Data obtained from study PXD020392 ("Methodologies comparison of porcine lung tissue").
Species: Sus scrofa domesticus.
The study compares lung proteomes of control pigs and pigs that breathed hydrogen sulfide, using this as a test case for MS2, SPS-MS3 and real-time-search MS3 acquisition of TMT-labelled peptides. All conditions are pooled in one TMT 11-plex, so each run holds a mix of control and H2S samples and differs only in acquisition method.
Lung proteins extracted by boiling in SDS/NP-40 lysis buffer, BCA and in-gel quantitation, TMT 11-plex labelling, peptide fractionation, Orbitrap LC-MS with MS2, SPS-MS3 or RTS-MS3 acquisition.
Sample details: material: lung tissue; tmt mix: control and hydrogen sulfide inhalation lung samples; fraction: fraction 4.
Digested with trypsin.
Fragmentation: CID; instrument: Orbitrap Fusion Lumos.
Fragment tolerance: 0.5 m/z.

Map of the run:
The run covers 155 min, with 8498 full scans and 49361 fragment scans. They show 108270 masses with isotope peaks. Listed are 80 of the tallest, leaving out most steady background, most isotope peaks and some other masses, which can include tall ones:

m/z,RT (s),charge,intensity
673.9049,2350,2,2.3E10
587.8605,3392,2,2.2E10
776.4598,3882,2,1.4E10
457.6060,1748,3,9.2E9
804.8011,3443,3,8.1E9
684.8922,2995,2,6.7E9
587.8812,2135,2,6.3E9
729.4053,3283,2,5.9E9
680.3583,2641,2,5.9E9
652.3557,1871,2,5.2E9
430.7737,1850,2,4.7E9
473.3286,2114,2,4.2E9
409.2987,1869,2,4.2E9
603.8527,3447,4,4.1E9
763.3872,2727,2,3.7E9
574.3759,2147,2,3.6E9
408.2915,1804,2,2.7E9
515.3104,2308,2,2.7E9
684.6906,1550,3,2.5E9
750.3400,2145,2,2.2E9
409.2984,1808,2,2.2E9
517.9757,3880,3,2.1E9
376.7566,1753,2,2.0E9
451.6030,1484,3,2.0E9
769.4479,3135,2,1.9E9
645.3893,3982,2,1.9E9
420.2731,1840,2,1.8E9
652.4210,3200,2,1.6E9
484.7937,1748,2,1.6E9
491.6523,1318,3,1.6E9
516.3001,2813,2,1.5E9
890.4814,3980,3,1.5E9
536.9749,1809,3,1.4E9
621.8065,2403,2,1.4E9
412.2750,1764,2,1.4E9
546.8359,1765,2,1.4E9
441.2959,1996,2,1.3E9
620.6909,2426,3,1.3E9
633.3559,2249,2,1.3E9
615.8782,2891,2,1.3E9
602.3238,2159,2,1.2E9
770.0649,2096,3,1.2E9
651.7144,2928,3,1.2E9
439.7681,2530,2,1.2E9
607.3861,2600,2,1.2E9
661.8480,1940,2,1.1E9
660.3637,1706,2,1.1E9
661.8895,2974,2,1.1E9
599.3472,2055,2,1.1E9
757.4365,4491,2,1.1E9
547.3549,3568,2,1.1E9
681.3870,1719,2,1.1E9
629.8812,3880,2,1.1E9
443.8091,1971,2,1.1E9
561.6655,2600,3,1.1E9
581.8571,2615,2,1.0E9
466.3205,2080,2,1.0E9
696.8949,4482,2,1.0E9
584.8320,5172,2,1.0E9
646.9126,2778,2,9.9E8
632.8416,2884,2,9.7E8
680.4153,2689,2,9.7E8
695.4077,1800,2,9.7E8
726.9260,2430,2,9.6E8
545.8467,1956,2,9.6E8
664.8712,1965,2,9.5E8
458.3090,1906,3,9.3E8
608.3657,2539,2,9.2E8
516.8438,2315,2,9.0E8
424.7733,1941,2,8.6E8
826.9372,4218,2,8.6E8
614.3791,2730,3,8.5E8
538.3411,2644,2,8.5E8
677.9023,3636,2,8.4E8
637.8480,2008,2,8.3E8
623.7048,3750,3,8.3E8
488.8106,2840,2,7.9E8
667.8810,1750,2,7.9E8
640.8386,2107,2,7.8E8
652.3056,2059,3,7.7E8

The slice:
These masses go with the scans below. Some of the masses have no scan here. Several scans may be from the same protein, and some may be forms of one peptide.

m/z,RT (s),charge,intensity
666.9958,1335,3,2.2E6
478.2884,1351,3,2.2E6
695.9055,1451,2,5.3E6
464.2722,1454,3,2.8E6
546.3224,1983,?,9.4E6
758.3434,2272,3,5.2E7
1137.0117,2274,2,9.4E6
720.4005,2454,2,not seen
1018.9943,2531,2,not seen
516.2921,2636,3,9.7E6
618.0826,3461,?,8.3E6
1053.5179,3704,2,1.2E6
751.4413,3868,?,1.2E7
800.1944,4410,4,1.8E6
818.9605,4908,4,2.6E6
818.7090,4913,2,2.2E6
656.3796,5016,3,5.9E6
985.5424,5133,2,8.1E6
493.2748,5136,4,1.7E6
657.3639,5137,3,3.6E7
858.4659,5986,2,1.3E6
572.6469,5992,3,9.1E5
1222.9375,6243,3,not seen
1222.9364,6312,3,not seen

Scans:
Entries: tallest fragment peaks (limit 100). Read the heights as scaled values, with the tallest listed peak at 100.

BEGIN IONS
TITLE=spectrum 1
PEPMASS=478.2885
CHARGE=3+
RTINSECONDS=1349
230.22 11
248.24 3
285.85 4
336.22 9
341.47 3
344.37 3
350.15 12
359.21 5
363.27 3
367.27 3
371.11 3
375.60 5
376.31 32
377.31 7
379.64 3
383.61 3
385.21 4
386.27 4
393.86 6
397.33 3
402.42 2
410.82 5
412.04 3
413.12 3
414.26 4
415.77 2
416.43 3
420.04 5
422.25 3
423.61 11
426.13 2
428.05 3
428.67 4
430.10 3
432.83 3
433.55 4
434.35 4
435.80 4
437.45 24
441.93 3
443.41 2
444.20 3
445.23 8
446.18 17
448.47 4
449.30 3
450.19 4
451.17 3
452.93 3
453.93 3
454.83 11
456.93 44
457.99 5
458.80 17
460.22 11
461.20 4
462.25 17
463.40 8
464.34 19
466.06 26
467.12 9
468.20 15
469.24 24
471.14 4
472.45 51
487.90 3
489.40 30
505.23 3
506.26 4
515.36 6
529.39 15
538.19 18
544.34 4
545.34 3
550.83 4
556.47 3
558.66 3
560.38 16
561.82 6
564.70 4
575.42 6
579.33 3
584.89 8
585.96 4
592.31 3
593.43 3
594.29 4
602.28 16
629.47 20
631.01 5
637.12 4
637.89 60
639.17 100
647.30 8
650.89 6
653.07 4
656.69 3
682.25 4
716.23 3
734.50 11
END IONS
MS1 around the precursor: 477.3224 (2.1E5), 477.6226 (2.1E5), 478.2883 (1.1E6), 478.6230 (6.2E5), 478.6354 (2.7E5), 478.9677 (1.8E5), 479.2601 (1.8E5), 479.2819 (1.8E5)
Proposed peptide: (+229.16)-RPSESSALK(+229.16) (very high, 99%)
Source protein: ATPase WRNIP1 (WRNIP1, A0A4X1SRW5)
Annotated peaks: 350.15 [b4++]; 376.31 [y1]; 377.31 [y1 iso1]; 386.27 [b1]; 437.45 [b6++]; 472.45 [prec-H2O+++]; 489.40 [y2]; 529.39 [b8++]; 560.38 [y3]; 647.30 [y4]; 734.50 [y5]

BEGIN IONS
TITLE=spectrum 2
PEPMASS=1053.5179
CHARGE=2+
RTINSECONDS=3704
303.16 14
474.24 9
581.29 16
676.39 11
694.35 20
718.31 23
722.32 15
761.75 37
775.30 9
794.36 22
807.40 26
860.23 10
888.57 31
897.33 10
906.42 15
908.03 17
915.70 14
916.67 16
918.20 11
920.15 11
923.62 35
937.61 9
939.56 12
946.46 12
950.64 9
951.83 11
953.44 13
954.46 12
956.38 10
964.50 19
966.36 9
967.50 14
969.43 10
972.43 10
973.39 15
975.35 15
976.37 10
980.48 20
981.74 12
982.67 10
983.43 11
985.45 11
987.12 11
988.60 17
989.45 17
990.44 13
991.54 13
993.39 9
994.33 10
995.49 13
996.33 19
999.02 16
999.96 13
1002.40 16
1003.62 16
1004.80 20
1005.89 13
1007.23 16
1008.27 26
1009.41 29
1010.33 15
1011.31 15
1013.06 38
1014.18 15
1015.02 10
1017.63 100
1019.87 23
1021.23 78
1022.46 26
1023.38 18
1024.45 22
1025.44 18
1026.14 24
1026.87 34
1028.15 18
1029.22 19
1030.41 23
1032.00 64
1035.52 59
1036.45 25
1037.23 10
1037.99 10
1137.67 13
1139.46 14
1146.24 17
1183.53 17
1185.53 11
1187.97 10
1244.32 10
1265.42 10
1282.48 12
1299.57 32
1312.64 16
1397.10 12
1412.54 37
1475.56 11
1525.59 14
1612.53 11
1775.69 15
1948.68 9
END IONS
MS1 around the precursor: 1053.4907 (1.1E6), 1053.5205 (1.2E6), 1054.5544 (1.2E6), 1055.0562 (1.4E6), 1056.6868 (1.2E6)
Proposed peptide: (+229.16)-TYSILC(+57.02)SEEYTIQNR (very high, 99%)
Source protein: Cohesin subunit SA (STAG1, A0A8D1R9M5)
Annotated peaks: 303.16 [a1]; 581.29 [b3]; 676.39 [b4-H2O]; 694.35 [b4]; 794.36 [y6]; 807.40 [b5]; 888.57 [y14++]; 906.42 [y7-NH3]; 923.62 [y7]; 939.56 [a6]; 967.50 [b6]; 1139.46 [y9]; 1183.53 [b8]; 1282.48 [y10-NH3]; 1299.57 [y10]; 1312.64 [b9]; 1412.54 [y11]; 1475.56 [b10]; 1525.59 [y12]; 1775.69 [y14]

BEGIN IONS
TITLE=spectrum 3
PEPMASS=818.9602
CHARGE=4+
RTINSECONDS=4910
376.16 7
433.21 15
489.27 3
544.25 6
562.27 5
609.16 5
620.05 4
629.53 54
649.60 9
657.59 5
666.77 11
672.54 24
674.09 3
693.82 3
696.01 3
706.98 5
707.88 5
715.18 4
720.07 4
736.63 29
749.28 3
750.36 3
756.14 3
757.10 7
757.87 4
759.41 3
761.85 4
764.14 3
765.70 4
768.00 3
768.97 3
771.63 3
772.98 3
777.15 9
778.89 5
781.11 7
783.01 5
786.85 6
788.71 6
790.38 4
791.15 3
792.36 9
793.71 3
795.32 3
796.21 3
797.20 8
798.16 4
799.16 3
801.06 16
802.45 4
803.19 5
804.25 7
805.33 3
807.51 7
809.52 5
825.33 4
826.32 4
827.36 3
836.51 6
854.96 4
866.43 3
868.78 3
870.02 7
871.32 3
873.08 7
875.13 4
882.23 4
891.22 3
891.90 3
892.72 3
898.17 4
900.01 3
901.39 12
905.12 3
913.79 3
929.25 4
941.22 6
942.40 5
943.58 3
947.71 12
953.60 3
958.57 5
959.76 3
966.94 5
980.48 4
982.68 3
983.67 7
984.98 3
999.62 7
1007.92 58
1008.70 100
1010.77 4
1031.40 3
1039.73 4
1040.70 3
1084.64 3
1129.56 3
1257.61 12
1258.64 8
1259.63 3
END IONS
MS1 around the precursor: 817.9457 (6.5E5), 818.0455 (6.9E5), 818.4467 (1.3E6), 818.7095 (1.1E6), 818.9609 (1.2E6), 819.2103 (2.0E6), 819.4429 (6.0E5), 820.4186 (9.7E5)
Proposed peptide: (+229.16)-IPLFNTDVDNLEGK(+229.16)PPPVFASEGK(+229.16) as its M+1 isotope (very high, 99%)
Source protein: Pseudouridylate synthase 7 homolog (PUS7, A0A8D0M5B8)
Annotated peaks: 376.16 [y1]; 433.21 [y2]; 562.27 [y3]; 629.53 [y10++]; 649.60 [y4]; 736.63 [b11++]; 792.36 [b12-H2O++ or b12-NH3++]; 801.06 [b12++]; 901.39 [y13++ or y21-H2O+++]; 1007.92 [b14++]; 1129.56 [b8]; 1257.61 [y10]; 1258.64 [y10 iso1]

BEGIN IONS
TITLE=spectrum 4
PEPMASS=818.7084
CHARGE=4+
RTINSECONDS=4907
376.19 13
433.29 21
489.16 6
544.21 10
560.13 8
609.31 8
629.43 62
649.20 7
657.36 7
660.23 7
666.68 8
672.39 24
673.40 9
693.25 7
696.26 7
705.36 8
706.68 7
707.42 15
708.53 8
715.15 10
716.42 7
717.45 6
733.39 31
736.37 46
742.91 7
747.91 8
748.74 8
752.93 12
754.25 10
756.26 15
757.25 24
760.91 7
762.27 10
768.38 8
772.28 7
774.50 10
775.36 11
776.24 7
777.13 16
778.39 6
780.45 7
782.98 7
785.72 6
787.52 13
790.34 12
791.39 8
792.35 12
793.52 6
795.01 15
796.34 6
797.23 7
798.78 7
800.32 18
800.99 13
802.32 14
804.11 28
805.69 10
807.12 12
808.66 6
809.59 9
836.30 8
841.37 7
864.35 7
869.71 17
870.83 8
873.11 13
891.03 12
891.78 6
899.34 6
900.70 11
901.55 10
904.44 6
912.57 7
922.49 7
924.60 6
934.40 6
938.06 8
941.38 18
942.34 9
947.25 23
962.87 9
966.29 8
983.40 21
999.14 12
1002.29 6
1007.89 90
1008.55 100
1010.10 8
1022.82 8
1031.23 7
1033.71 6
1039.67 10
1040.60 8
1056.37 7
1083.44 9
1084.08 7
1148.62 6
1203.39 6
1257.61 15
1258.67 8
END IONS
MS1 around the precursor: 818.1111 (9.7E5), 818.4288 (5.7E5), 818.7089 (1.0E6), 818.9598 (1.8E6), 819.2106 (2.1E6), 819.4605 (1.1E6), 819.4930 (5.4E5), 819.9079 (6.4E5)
Proposed peptide: (+229.16)-IPLFNTDVDNLEGK(+229.16)PPPVFASEGK(+229.16) (moderate, 75%); other (very low, 25%)
Source protein: Pseudouridylate synthase 7 homolog (PUS7, A0A8D0M5B8), if the peptide is right
Annotated peaks: 376.19 [y1]; 433.29 [y2]; 544.21 [y3-H2O]; 629.43 [y10++]; 649.20 [y4]; 736.37 [b11++]; 800.99 [b12++]; 836.30 [y12++]; 999.14 [b14-H2O++]; 1008.55 [b14++]; 1257.61 [y10]; 1258.67 [y10 iso1]

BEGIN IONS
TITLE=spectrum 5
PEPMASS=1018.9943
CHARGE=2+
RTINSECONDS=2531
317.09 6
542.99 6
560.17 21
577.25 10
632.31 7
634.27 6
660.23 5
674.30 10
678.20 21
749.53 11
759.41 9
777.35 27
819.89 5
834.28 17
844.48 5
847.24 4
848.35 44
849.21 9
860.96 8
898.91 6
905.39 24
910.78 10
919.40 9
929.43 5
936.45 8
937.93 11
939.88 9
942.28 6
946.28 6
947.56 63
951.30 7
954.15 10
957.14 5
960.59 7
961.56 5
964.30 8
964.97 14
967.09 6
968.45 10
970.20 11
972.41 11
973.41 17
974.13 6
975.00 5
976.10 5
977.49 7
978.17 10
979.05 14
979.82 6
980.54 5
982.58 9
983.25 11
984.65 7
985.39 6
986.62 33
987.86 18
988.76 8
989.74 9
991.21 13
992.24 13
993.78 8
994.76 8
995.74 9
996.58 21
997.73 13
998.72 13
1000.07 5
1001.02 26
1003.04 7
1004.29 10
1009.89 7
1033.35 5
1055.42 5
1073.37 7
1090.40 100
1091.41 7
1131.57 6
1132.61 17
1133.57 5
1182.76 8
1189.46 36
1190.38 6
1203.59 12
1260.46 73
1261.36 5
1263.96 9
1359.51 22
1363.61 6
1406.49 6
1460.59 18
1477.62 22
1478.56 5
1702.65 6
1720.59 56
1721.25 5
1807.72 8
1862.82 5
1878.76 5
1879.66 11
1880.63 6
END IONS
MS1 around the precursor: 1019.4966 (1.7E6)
Proposed peptide: (+229.16)-SPYTVAVGQAC(+57.02)NPGAC(+57.02)R (very high, 99%)
Source protein: Filamin A, alpha (FLNA, A0A0B8RSX6)
Annotated peaks: 560.17 [y5]; 577.25 [b3]; 660.23 [b4-H2O]; 674.30 [y6]; 678.20 [b4]; 759.41 [b5-H2O]; 777.35 [b5]; 834.28 [y7]; 848.35 [b6]; 849.21 [b6 iso1]; 860.96 [y16++]; 905.39 [y8]; 919.40 [a7]; 929.43 [b7-H2O]; 947.56 [b7]; 1009.89 [prec-H2O++]; 1033.35 [y9]; 1073.37 [y10-NH3]; 1090.40 [y10]; 1091.41 [y10 iso1]; 1132.61 [b9]; 1133.57 [b9 iso1]; 1189.46 [y11]; 1190.38 [y11 iso1]; 1203.59 [b10]; 1260.46 [y12]; 1261.36 [y12 iso1]; 1359.51 [y13]; 1363.61 [b11]; 1460.59 [y14]; 1477.62 [b12]; 1478.56 [b12 iso1]; 1720.59 [y16]; 1862.82 [b16]

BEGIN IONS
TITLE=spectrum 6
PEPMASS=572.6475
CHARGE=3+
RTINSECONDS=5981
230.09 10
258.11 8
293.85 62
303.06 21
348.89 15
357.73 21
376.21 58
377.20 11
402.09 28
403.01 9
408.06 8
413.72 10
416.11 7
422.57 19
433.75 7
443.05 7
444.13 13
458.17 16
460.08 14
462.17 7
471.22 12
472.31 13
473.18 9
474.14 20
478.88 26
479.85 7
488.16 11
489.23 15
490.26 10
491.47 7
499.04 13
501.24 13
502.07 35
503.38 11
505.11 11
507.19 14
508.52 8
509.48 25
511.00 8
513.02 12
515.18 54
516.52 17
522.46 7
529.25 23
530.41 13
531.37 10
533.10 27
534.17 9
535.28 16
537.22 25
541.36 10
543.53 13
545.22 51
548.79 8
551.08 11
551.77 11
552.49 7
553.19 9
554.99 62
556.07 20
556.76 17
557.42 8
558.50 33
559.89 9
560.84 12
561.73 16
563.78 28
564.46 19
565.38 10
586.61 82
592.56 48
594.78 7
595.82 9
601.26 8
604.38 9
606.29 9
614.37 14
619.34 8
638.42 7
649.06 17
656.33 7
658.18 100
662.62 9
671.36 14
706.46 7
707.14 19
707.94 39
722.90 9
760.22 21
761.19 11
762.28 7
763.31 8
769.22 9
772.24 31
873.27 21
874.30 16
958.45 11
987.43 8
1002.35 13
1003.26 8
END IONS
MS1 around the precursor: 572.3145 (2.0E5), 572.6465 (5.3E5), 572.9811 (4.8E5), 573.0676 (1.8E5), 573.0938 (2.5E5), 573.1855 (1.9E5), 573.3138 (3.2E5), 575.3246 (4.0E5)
Proposed peptide: (+42.01)-MEVMNLIEQPIK(+229.16) (very high, 99%)
Source protein: Junction plakoglobin (Jup, Q8WNW3)
Annotated peaks: 293.85 [y3++]; 303.06 [b2]; 376.21 [y1]; 377.20 [y1 iso1]; 402.09 [b3]; 403.01 [b3 iso1]; 472.31 [y2-NH3]; 478.88 [y6++]; 489.23 [y2]; 502.07 [b8++]; 515.18 [b4-H2O]; 533.10 [b4]; 534.17 [b4 iso1]; 535.28 [y7++]; 592.56 [y8++]; 614.37 [b10++]; 658.18 [y9++]; 760.22 [b6]; 761.19 [b6 iso1]; 772.24 [y11++]; 873.27 [b7]; 1002.35 [b8]; 1003.26 [b8 iso1]

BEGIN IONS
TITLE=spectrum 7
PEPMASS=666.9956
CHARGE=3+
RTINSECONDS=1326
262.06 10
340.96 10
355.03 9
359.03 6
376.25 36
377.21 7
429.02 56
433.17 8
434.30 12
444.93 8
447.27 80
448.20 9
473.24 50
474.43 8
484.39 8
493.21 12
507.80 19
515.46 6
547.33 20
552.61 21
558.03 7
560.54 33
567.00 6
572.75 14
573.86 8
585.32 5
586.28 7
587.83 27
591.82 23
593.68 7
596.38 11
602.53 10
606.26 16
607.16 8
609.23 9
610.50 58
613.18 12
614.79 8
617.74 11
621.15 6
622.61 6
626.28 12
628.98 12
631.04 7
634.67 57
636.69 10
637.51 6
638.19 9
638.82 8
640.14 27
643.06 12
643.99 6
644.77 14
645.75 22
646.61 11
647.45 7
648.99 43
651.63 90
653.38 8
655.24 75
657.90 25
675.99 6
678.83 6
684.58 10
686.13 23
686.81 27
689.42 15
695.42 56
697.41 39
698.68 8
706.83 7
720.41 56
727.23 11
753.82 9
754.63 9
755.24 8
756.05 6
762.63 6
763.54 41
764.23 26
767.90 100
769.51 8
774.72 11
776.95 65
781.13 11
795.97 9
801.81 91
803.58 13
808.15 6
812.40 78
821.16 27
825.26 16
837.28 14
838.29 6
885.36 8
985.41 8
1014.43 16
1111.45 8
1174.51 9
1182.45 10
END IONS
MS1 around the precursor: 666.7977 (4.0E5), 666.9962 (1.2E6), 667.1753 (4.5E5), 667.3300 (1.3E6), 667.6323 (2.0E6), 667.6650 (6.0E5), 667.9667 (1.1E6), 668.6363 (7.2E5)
Proposed peptide: (+229.16)-HM(+15.99)AAASAEC(+57.02)QSYAK(+229.16) (very high, 99%)
Source protein: Ribosome-binding protein 1 (RRBP1, A0A0B8RVJ1)
Annotated peaks: 376.25 [y1]; 377.21 [y1 iso1]; 447.27 [y2]; 448.20 [y2 iso1]; 507.80 [b8++]; 558.03 [y7++]; 585.32 [b3]; 587.83 [b9++]; 610.50 [y3]; 636.69 [y9++]; 651.63 [b10++]; 695.42 [b11++]; 697.41 [y4]; 727.23 [b5]; 767.90 [b12-H2O++]; 776.95 [b12++]; 812.40 [b13++]; 825.26 [y5]; 885.36 [b7]; 985.41 [y6]; 1014.43 [b8]; 1174.51 [b9]

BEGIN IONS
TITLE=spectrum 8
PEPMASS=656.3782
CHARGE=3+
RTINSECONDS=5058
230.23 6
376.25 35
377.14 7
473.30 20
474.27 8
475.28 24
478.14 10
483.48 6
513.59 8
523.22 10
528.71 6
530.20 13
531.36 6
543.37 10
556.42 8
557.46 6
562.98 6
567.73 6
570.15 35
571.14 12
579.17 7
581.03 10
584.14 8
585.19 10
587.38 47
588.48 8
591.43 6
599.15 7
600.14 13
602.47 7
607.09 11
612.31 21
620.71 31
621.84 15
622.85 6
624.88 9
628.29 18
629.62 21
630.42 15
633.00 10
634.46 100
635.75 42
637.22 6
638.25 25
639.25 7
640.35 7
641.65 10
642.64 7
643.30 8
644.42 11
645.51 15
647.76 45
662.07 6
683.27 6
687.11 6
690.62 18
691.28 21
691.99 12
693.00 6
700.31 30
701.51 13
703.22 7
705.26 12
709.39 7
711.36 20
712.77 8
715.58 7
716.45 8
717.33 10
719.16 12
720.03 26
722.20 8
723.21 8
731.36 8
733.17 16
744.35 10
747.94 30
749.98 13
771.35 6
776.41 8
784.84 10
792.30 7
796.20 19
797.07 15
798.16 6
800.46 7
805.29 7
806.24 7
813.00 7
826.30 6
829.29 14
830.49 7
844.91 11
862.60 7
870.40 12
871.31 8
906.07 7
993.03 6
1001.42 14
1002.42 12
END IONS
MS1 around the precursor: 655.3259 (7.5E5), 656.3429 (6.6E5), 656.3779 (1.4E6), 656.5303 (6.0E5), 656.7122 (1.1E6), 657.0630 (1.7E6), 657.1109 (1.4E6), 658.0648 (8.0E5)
Proposed peptide: (+229.16)-IEIWVMHEIGGPK(+229.16) (very high, 99%)
Source protein: ADP-ribosyl cyclase/cyclic ADP-ribose hydrolase (A0A8D0U5Z8)
Annotated peaks: 376.25 [y1]; 377.14 [y1 iso1]; 473.30 [y2]; 474.27 [y2 iso1]; 530.20 [y3]; 531.36 [y3 iso1]; 570.15 [b7++]; 585.19 [b3]; 587.38 [y4]; 588.48 [y4 iso1]; 634.46 [b8++]; 691.99 [y10++]; 700.31 [y5]; 701.51 [y5 iso1]; 747.94 [b11++]; 771.35 [b4]; 813.00 [y12++]; 829.29 [y6]; 830.49 [y6 iso1]; 870.40 [b5]; 871.31 [b5 iso1]; 1001.42 [b6]

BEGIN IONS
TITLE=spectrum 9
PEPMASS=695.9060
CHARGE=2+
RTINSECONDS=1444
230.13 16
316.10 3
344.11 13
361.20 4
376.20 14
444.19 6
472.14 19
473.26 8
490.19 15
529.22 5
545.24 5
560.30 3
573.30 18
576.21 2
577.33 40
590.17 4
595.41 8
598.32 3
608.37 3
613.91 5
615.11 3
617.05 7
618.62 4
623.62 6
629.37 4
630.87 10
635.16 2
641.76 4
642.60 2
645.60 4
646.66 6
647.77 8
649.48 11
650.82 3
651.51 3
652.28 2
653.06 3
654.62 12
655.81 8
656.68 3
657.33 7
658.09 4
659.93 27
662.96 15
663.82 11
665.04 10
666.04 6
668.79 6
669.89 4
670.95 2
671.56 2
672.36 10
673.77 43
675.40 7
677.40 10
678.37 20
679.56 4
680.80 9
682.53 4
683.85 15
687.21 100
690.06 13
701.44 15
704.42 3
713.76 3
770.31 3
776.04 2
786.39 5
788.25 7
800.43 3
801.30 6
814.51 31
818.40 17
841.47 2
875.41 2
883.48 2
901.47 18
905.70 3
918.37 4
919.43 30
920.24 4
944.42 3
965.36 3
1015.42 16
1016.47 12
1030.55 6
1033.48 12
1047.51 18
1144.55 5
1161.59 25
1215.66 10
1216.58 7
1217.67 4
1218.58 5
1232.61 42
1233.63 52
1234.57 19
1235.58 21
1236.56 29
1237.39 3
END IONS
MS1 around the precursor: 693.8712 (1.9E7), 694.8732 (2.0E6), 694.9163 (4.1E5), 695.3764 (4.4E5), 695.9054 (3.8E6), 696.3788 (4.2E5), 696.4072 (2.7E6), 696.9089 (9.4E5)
Proposed peptide: (+229.16)-NQTQLSNK(+229.16) (very high, 99%)
Source protein: non-specific serine/threonine protein kinase (STK10, A0A0B8RVG3)
Annotated peaks: 316.10 [a1]; 344.11 [b1]; 376.20 [y1]; 444.19 [a2]; 472.14 [b2]; 490.19 [y2]; 545.24 [a3]; 560.30 [y3-NH3]; 573.30 [b3]; 577.33 [y3]; 672.36 [y4-H2O]; 687.21 [prec-H2O++]; 701.44 [b4]; 800.43 [y5-H2O]; 814.51 [b5]; 818.40 [y5]; 883.48 [b6-H2O]; 901.47 [b6]; 919.43 [y6]; 920.24 [y6 iso1]; 1015.42 [b7]; 1016.47 [b7 iso1]; 1030.55 [y7-NH3]; 1047.51 [y7]

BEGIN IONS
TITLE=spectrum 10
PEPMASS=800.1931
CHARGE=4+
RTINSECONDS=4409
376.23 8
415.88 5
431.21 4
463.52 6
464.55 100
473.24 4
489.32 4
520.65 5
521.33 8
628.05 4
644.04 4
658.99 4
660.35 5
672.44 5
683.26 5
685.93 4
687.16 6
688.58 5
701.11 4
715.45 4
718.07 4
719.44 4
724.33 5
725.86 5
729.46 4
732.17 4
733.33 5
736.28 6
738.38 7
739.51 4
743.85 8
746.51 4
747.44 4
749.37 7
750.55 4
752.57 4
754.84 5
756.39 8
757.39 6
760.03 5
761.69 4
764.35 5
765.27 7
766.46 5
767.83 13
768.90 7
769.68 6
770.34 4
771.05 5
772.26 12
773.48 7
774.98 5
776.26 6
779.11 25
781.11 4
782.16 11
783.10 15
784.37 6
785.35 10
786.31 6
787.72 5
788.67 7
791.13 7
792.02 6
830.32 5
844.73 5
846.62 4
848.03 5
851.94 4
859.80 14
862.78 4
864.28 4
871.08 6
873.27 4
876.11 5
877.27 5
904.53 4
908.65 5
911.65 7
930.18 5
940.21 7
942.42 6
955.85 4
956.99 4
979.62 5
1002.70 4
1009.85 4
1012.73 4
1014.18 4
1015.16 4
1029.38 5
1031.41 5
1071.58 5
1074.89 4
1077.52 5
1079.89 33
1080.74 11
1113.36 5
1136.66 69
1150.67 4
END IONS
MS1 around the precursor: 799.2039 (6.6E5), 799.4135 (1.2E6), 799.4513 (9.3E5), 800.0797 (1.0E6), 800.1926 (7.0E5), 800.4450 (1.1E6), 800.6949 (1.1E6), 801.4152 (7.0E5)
Proposed peptide: (+229.16)-YFPAGNVVNQGYFEENVLPPK(+229.16)K(+229.16) (very high, 98%)
Source protein: Golgi-associated plant pathogenesis-related protein 1 (GLIPR2, A0A5G2QSD6)
Annotated peaks: 376.23 [y1]; 464.55 [y4++]; 521.33 [y5++]; 767.83 [y16-H2O+++]; 1077.52 [b8]; 1079.89 [b17++]

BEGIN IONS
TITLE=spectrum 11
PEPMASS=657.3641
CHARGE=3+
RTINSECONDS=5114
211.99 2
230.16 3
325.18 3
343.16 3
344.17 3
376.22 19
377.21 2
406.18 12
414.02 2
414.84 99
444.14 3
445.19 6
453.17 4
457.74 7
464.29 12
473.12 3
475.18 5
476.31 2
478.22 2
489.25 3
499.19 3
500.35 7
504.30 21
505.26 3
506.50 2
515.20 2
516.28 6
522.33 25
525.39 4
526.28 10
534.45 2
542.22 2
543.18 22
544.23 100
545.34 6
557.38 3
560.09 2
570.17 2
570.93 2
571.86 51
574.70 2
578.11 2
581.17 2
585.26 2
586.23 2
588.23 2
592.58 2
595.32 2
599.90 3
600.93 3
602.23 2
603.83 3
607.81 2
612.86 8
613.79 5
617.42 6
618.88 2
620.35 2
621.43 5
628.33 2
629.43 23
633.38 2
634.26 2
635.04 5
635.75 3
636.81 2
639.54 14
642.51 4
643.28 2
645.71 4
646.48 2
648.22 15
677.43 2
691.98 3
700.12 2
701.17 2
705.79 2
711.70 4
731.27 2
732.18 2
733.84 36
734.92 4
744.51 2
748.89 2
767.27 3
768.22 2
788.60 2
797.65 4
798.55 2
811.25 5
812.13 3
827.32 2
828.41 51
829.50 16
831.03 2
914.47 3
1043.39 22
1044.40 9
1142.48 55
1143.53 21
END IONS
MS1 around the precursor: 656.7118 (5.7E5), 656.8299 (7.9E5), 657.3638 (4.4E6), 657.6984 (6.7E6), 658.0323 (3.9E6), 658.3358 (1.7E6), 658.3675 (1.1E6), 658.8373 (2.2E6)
Proposed peptide: (+229.16)-GFFADFEVPNLQK(+229.16) (very high, 99%)
Source protein: ADP-ribosyl cyclase/cyclic ADP-ribose hydrolase (A0A8D0U5Z8)
Annotated peaks: 376.22 [y1]; 377.21 [y1 iso1]; 406.18 [a2]; 414.84 [y5++]; 457.74 [b6++]; 464.29 [y6++]; 504.30 [y2]; 505.26 [y2 iso1]; 522.33 [b7++]; 571.86 [b8++]; 581.17 [b3]; 617.42 [y3]; 620.35 [b9++]; 733.84 [b11++]; 767.27 [b5]; 828.41 [y5]; 829.50 [y5 iso1]; 914.47 [b6]; 1043.39 [b7]; 1044.40 [b7 iso1]; 1142.48 [b8]; 1143.53 [b8 iso1]

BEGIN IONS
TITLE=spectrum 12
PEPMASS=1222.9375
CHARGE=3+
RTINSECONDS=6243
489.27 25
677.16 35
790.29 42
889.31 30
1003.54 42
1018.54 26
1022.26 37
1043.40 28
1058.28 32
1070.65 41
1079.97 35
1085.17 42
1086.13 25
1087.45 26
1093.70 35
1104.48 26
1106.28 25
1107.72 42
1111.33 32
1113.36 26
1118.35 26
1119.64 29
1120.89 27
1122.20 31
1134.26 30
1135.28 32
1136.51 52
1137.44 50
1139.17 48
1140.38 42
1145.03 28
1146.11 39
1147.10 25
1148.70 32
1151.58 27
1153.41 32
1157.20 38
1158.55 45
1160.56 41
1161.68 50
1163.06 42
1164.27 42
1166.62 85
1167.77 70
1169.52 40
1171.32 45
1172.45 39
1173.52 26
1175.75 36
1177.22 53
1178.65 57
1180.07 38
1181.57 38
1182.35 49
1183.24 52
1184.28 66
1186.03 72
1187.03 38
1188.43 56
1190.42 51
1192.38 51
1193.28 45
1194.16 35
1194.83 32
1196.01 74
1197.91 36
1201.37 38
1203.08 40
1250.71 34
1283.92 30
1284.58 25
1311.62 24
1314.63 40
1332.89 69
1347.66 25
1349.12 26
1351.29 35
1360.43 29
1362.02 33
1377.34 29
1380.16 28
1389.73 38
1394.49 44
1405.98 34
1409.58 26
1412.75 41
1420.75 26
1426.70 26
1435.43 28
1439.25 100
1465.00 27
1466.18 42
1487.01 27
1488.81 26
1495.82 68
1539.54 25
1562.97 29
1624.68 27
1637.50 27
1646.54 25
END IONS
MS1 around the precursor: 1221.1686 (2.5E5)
Proposed peptide: (+229.16)-FNHSVEDLLQEGEEADDDDIYNVLSTLK(+229.16) (very high, 99%)
Source protein: Cohesin subunit SA (STAG1, A0A8D1R9M5)
Annotated peaks: 489.27 [y2]; 677.16 [y4]; 790.29 [y5]; 889.31 [y6]; 1003.54 [y7]; 1022.26 [b16++]; 1058.28 [b7]; 1166.62 [y8]; 1167.77 [y8 iso1]; 1171.32 [b8]; 1172.45 [b8 iso1]; 1192.38 [y19++]; 1194.83 [b19++]; 1250.71 [b20++]; 1284.58 [b9]; 1332.89 [b21++]; 1389.73 [b22++]; 1394.49 [y10]; 1439.25 [b23++]; 1487.01 [b24-NH3++ or b24-H2O++]; 1495.82 [b24++]; 1539.54 [b25++]; 1624.68 [y12]; 1646.54 [b27++]

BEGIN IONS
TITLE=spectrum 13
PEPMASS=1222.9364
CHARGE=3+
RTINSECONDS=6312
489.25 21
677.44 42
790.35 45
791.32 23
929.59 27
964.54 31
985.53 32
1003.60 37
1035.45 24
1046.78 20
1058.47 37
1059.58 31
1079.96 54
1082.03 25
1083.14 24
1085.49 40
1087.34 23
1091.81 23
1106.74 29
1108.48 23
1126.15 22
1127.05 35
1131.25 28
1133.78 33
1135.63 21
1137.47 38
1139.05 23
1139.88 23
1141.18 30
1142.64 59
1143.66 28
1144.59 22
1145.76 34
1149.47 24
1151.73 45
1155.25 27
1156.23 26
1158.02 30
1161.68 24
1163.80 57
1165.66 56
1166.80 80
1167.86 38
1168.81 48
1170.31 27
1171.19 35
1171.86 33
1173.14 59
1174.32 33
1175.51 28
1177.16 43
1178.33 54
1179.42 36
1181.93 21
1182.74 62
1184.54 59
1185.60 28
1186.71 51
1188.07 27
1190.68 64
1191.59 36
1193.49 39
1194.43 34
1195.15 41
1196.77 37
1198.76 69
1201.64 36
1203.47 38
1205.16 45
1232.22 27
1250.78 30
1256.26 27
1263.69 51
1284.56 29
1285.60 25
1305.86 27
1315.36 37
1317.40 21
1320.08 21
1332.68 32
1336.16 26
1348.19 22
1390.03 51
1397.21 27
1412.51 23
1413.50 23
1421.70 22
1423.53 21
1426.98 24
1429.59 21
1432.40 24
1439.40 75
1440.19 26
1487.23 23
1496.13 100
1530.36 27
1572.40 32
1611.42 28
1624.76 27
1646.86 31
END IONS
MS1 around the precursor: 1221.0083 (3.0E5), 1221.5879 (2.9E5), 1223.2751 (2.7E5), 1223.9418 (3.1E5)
The same precursor as scan 12. Recurring here: that scan's b23++, b24++, y2, y4, y5, y7, y8 and y12.
Proposed peptide: (+229.16)-FNHSVEDLLQEGEEADDDDIYNVLSTLK(+229.16) (very high, 99%)
Source protein: Cohesin subunit SA (STAG1, A0A8D1R9M5)
Annotated peaks: 489.25 [y2]; 677.44 [y4]; 790.35 [y5]; 791.32 [y5 iso1]; 964.54 [b15++]; 1003.60 [y7]; 1035.45 [y16++]; 1058.47 [b7]; 1059.58 [b7 iso1]; 1079.96 [b17++]; 1137.47 [b18++]; 1166.80 [y8]; 1167.86 [y8 iso1]; 1284.56 [b9]; 1285.60 [b9 iso1]; 1332.68 [b21++]; 1390.03 [b22++]; 1439.40 [b23++]; 1496.13 [b24++]; 1530.36 [b25-H2O++]; 1624.76 [y12]

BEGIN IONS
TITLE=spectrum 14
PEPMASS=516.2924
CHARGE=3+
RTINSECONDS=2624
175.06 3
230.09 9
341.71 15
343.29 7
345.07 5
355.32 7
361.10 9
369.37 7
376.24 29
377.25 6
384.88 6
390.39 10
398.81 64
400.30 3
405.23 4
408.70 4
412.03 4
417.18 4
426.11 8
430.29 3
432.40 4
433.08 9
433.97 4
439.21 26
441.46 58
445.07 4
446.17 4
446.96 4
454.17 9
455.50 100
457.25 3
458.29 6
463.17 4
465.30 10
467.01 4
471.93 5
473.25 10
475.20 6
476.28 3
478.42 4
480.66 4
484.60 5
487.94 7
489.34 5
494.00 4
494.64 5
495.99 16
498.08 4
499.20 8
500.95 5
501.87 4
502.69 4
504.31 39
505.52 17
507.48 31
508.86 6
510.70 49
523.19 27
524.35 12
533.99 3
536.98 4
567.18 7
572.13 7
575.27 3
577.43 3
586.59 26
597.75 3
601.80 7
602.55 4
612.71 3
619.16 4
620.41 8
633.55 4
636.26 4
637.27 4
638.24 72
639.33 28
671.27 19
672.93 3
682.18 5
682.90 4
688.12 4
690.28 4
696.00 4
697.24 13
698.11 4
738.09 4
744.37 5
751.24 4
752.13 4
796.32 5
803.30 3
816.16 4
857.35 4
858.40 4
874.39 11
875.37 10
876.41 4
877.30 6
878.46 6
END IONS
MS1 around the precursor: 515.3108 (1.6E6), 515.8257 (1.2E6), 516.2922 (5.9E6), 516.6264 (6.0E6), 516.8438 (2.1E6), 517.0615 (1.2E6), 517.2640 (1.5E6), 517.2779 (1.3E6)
Proposed peptide: (+229.16)-SHLDNIDFK(+229.16) (very high, 99%)
Source protein: Adenylosuccinate lyase (ADSL, A0A8W4F877)
Annotated peaks: 341.71 [b4++]; 376.24 [y1 or y4++]; 398.81 [b5++]; 426.11 [a2]; 433.08 [y5++]; 454.17 [b2]; 455.50 [b6++]; 523.19 [y2]; 524.35 [y2 iso1]; 567.18 [b3]; 586.59 [b8++]; 638.24 [y3]; 639.33 [y3 iso1]; 796.32 [b5]

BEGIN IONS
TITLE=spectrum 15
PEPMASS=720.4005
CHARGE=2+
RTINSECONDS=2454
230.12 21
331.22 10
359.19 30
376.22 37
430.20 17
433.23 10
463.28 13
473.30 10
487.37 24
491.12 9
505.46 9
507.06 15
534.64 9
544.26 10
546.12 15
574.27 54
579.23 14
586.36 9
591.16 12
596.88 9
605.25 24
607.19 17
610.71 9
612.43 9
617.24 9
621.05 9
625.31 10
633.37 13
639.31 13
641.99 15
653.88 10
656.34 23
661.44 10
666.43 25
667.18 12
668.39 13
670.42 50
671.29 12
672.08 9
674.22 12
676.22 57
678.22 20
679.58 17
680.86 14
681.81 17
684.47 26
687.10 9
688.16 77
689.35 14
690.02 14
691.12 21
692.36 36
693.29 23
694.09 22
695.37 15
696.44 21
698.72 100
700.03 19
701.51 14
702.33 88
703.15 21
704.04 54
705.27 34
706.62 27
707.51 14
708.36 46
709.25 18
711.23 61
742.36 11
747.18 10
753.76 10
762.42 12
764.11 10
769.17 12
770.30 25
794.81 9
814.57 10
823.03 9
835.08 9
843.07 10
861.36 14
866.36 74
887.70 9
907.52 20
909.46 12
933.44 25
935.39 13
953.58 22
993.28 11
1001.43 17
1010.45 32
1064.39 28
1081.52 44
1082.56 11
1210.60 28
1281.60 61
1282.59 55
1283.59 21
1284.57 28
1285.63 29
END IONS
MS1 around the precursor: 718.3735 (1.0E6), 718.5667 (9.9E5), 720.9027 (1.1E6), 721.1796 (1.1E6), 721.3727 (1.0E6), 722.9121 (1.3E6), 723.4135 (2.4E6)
Proposed peptide: (+229.16)-EAGSPVYMK(+229.16) (very high, 99%)
Source protein: Protein arginine methyltransferase NDUFAF7 (A0A481DL46)
Annotated peaks: 331.22 [a1]; 359.19 [b1]; 376.22 [y1]; 430.20 [b2]; 574.27 [b4]; 670.42 [y3]; 711.23 [prec-H2O++]; 770.30 [b6]; 866.36 [y5]; 933.44 [b7]; 953.58 [y6]; 1010.45 [y7]; 1064.39 [b8]; 1081.52 [y8]; 1082.56 [y8 iso1]

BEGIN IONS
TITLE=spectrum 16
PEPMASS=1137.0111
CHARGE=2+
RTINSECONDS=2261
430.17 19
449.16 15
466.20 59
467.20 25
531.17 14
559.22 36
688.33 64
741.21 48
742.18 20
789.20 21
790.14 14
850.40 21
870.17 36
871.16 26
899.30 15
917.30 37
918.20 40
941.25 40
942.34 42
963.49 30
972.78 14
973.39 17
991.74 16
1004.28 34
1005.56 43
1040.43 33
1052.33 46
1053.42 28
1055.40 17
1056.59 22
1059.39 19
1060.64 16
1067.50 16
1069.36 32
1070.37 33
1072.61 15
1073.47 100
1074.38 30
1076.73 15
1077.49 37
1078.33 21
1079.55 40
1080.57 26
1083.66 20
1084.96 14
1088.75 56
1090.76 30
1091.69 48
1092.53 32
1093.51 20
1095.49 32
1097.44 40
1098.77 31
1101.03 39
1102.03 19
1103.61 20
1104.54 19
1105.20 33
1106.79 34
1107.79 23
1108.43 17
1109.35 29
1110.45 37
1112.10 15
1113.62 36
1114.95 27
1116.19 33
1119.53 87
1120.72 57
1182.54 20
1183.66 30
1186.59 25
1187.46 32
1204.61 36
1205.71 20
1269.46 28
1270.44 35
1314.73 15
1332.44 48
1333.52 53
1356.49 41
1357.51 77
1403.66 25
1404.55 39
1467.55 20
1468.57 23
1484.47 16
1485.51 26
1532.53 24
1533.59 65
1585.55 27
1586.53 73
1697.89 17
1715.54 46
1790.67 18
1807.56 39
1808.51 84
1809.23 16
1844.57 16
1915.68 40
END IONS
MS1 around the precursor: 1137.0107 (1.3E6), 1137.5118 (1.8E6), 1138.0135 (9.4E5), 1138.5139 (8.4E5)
Proposed peptide: (+229.16)-EAEETQSSLQAEC(+57.02)DQYR (very high, 99%)
Source protein: Ribosome-binding protein 1 (RRBP1, A0A0B8RVJ1)
Annotated peaks: 430.17 [b2]; 449.16 [y3-NH3]; 466.20 [y3]; 467.20 [y3 iso1]; 531.17 [a3]; 559.22 [b3]; 688.33 [b4]; 741.21 [y5]; 742.18 [y5 iso1]; 789.20 [b5]; 870.17 [y6]; 899.30 [b6-H2O]; 917.30 [b6]; 941.25 [y7]; 1004.28 [b7]; 1069.36 [y8]; 1182.54 [y9]; 1186.59 [b9-H2O]; 1204.61 [b9]; 1205.71 [b9 iso1]; 1269.46 [y10]; 1332.44 [b10]; 1356.49 [y11]; 1403.66 [b11]; 1467.55 [y12-NH3]; 1468.57 [y12-NH3 iso1]; 1484.47 [y12]; 1532.53 [b12]; 1585.55 [y13]; 1790.67 [b14-NH3]; 1807.56 [b14]

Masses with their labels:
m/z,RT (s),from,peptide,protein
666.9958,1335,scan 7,(+229.16)-HM(+15.99)AAASAEC(+57.02)QSYAK(+229.16),RRBP1
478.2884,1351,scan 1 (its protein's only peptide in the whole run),(+229.16)-RPSESSALK(+229.16),WRNIP1 (rests on one peptide)
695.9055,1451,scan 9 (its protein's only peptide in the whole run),(+229.16)-NQTQLSNK(+229.16),STK10 (rests on one peptide)
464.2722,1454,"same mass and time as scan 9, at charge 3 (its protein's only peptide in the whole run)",(+229.16)-NQTQLSNK(+229.16),STK10 (rests on one peptide)
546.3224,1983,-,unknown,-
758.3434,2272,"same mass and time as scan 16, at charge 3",(+229.16)-EAEETQSSLQAEC(+57.02)DQYR,RRBP1
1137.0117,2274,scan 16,(+229.16)-EAEETQSSLQAEC(+57.02)DQYR,RRBP1
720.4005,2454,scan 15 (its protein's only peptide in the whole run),(+229.16)-EAGSPVYMK(+229.16),Protein arginine methyltransferase NDUFAF7 (A0A481DL46) (rests on one peptide)
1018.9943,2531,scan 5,(+229.16)-SPYTVAVGQAC(+57.02)NPGAC(+57.02)R,FLNA
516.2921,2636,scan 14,(+229.16)-SHLDNIDFK(+229.16),ADSL
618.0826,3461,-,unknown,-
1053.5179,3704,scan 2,(+229.16)-TYSILC(+57.02)SEEYTIQNR,STAG1
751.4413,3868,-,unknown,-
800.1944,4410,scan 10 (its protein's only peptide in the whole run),(+229.16)-YFPAGNVVNQGYFEENVLPPK(+229.16)K(+229.16),GLIPR2 (rests on one peptide)
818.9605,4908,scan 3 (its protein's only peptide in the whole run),(+229.16)-IPLFNTDVDNLEGK(+229.16)PPPVFASEGK(+229.16) as its M+1 isotope,PUS7 (rests on one peptide)
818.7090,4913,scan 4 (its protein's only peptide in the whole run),(+229.16)-IPLFNTDVDNLEGK(+229.16)PPPVFASEGK(+229.16) (uncertain),"PUS7, if the peptide is right (rests on one peptide)"
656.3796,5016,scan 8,(+229.16)-IEIWVMHEIGGPK(+229.16),ADP-ribosyl cyclase/cyclic ADP-ribose hydrolase (A0A8D0U5Z8)
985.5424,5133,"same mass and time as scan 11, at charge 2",(+229.16)-GFFADFEVPNLQK(+229.16),ADP-ribosyl cyclase/cyclic ADP-ribose hydrolase (A0A8D0U5Z8)
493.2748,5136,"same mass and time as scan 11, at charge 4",(+229.16)-GFFADFEVPNLQK(+229.16),ADP-ribosyl cyclase/cyclic ADP-ribose hydrolase (A0A8D0U5Z8)
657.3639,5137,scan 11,(+229.16)-GFFADFEVPNLQK(+229.16),ADP-ribosyl cyclase/cyclic ADP-ribose hydrolase (A0A8D0U5Z8)
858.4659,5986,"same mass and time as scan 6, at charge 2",(+42.01)-MEVMNLIEQPIK(+229.16),Jup
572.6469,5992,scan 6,(+42.01)-MEVMNLIEQPIK(+229.16),Jup
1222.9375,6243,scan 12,(+229.16)-FNHSVEDLLQEGEEADDDDIYNVLSTLK(+229.16),STAG1
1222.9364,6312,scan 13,(+229.16)-FNHSVEDLLQEGEEADDDDIYNVLSTLK(+229.16),STAG1

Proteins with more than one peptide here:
- Scans 2, 12 and 13: 2 peptides of Cohesin subunit SA (STAG1, A0A8D1R9M5). These scans cover residues 687-701 and 717-744 of its 1306 residues.
- Scans 7 and 16: 2 peptides of Ribosome-binding protein 1 (RRBP1, A0A0B8RVJ1). These scans cover residues 1204-1220 and 1296-1309 of its 1497 residues.
- Scans 8 and 11: 2 peptides of ADP-ribosyl cyclase/cyclic ADP-ribose hydrolase (A0A8D0U5Z8). These scans cover residues 212-224 and 230-242 of its 326 residues.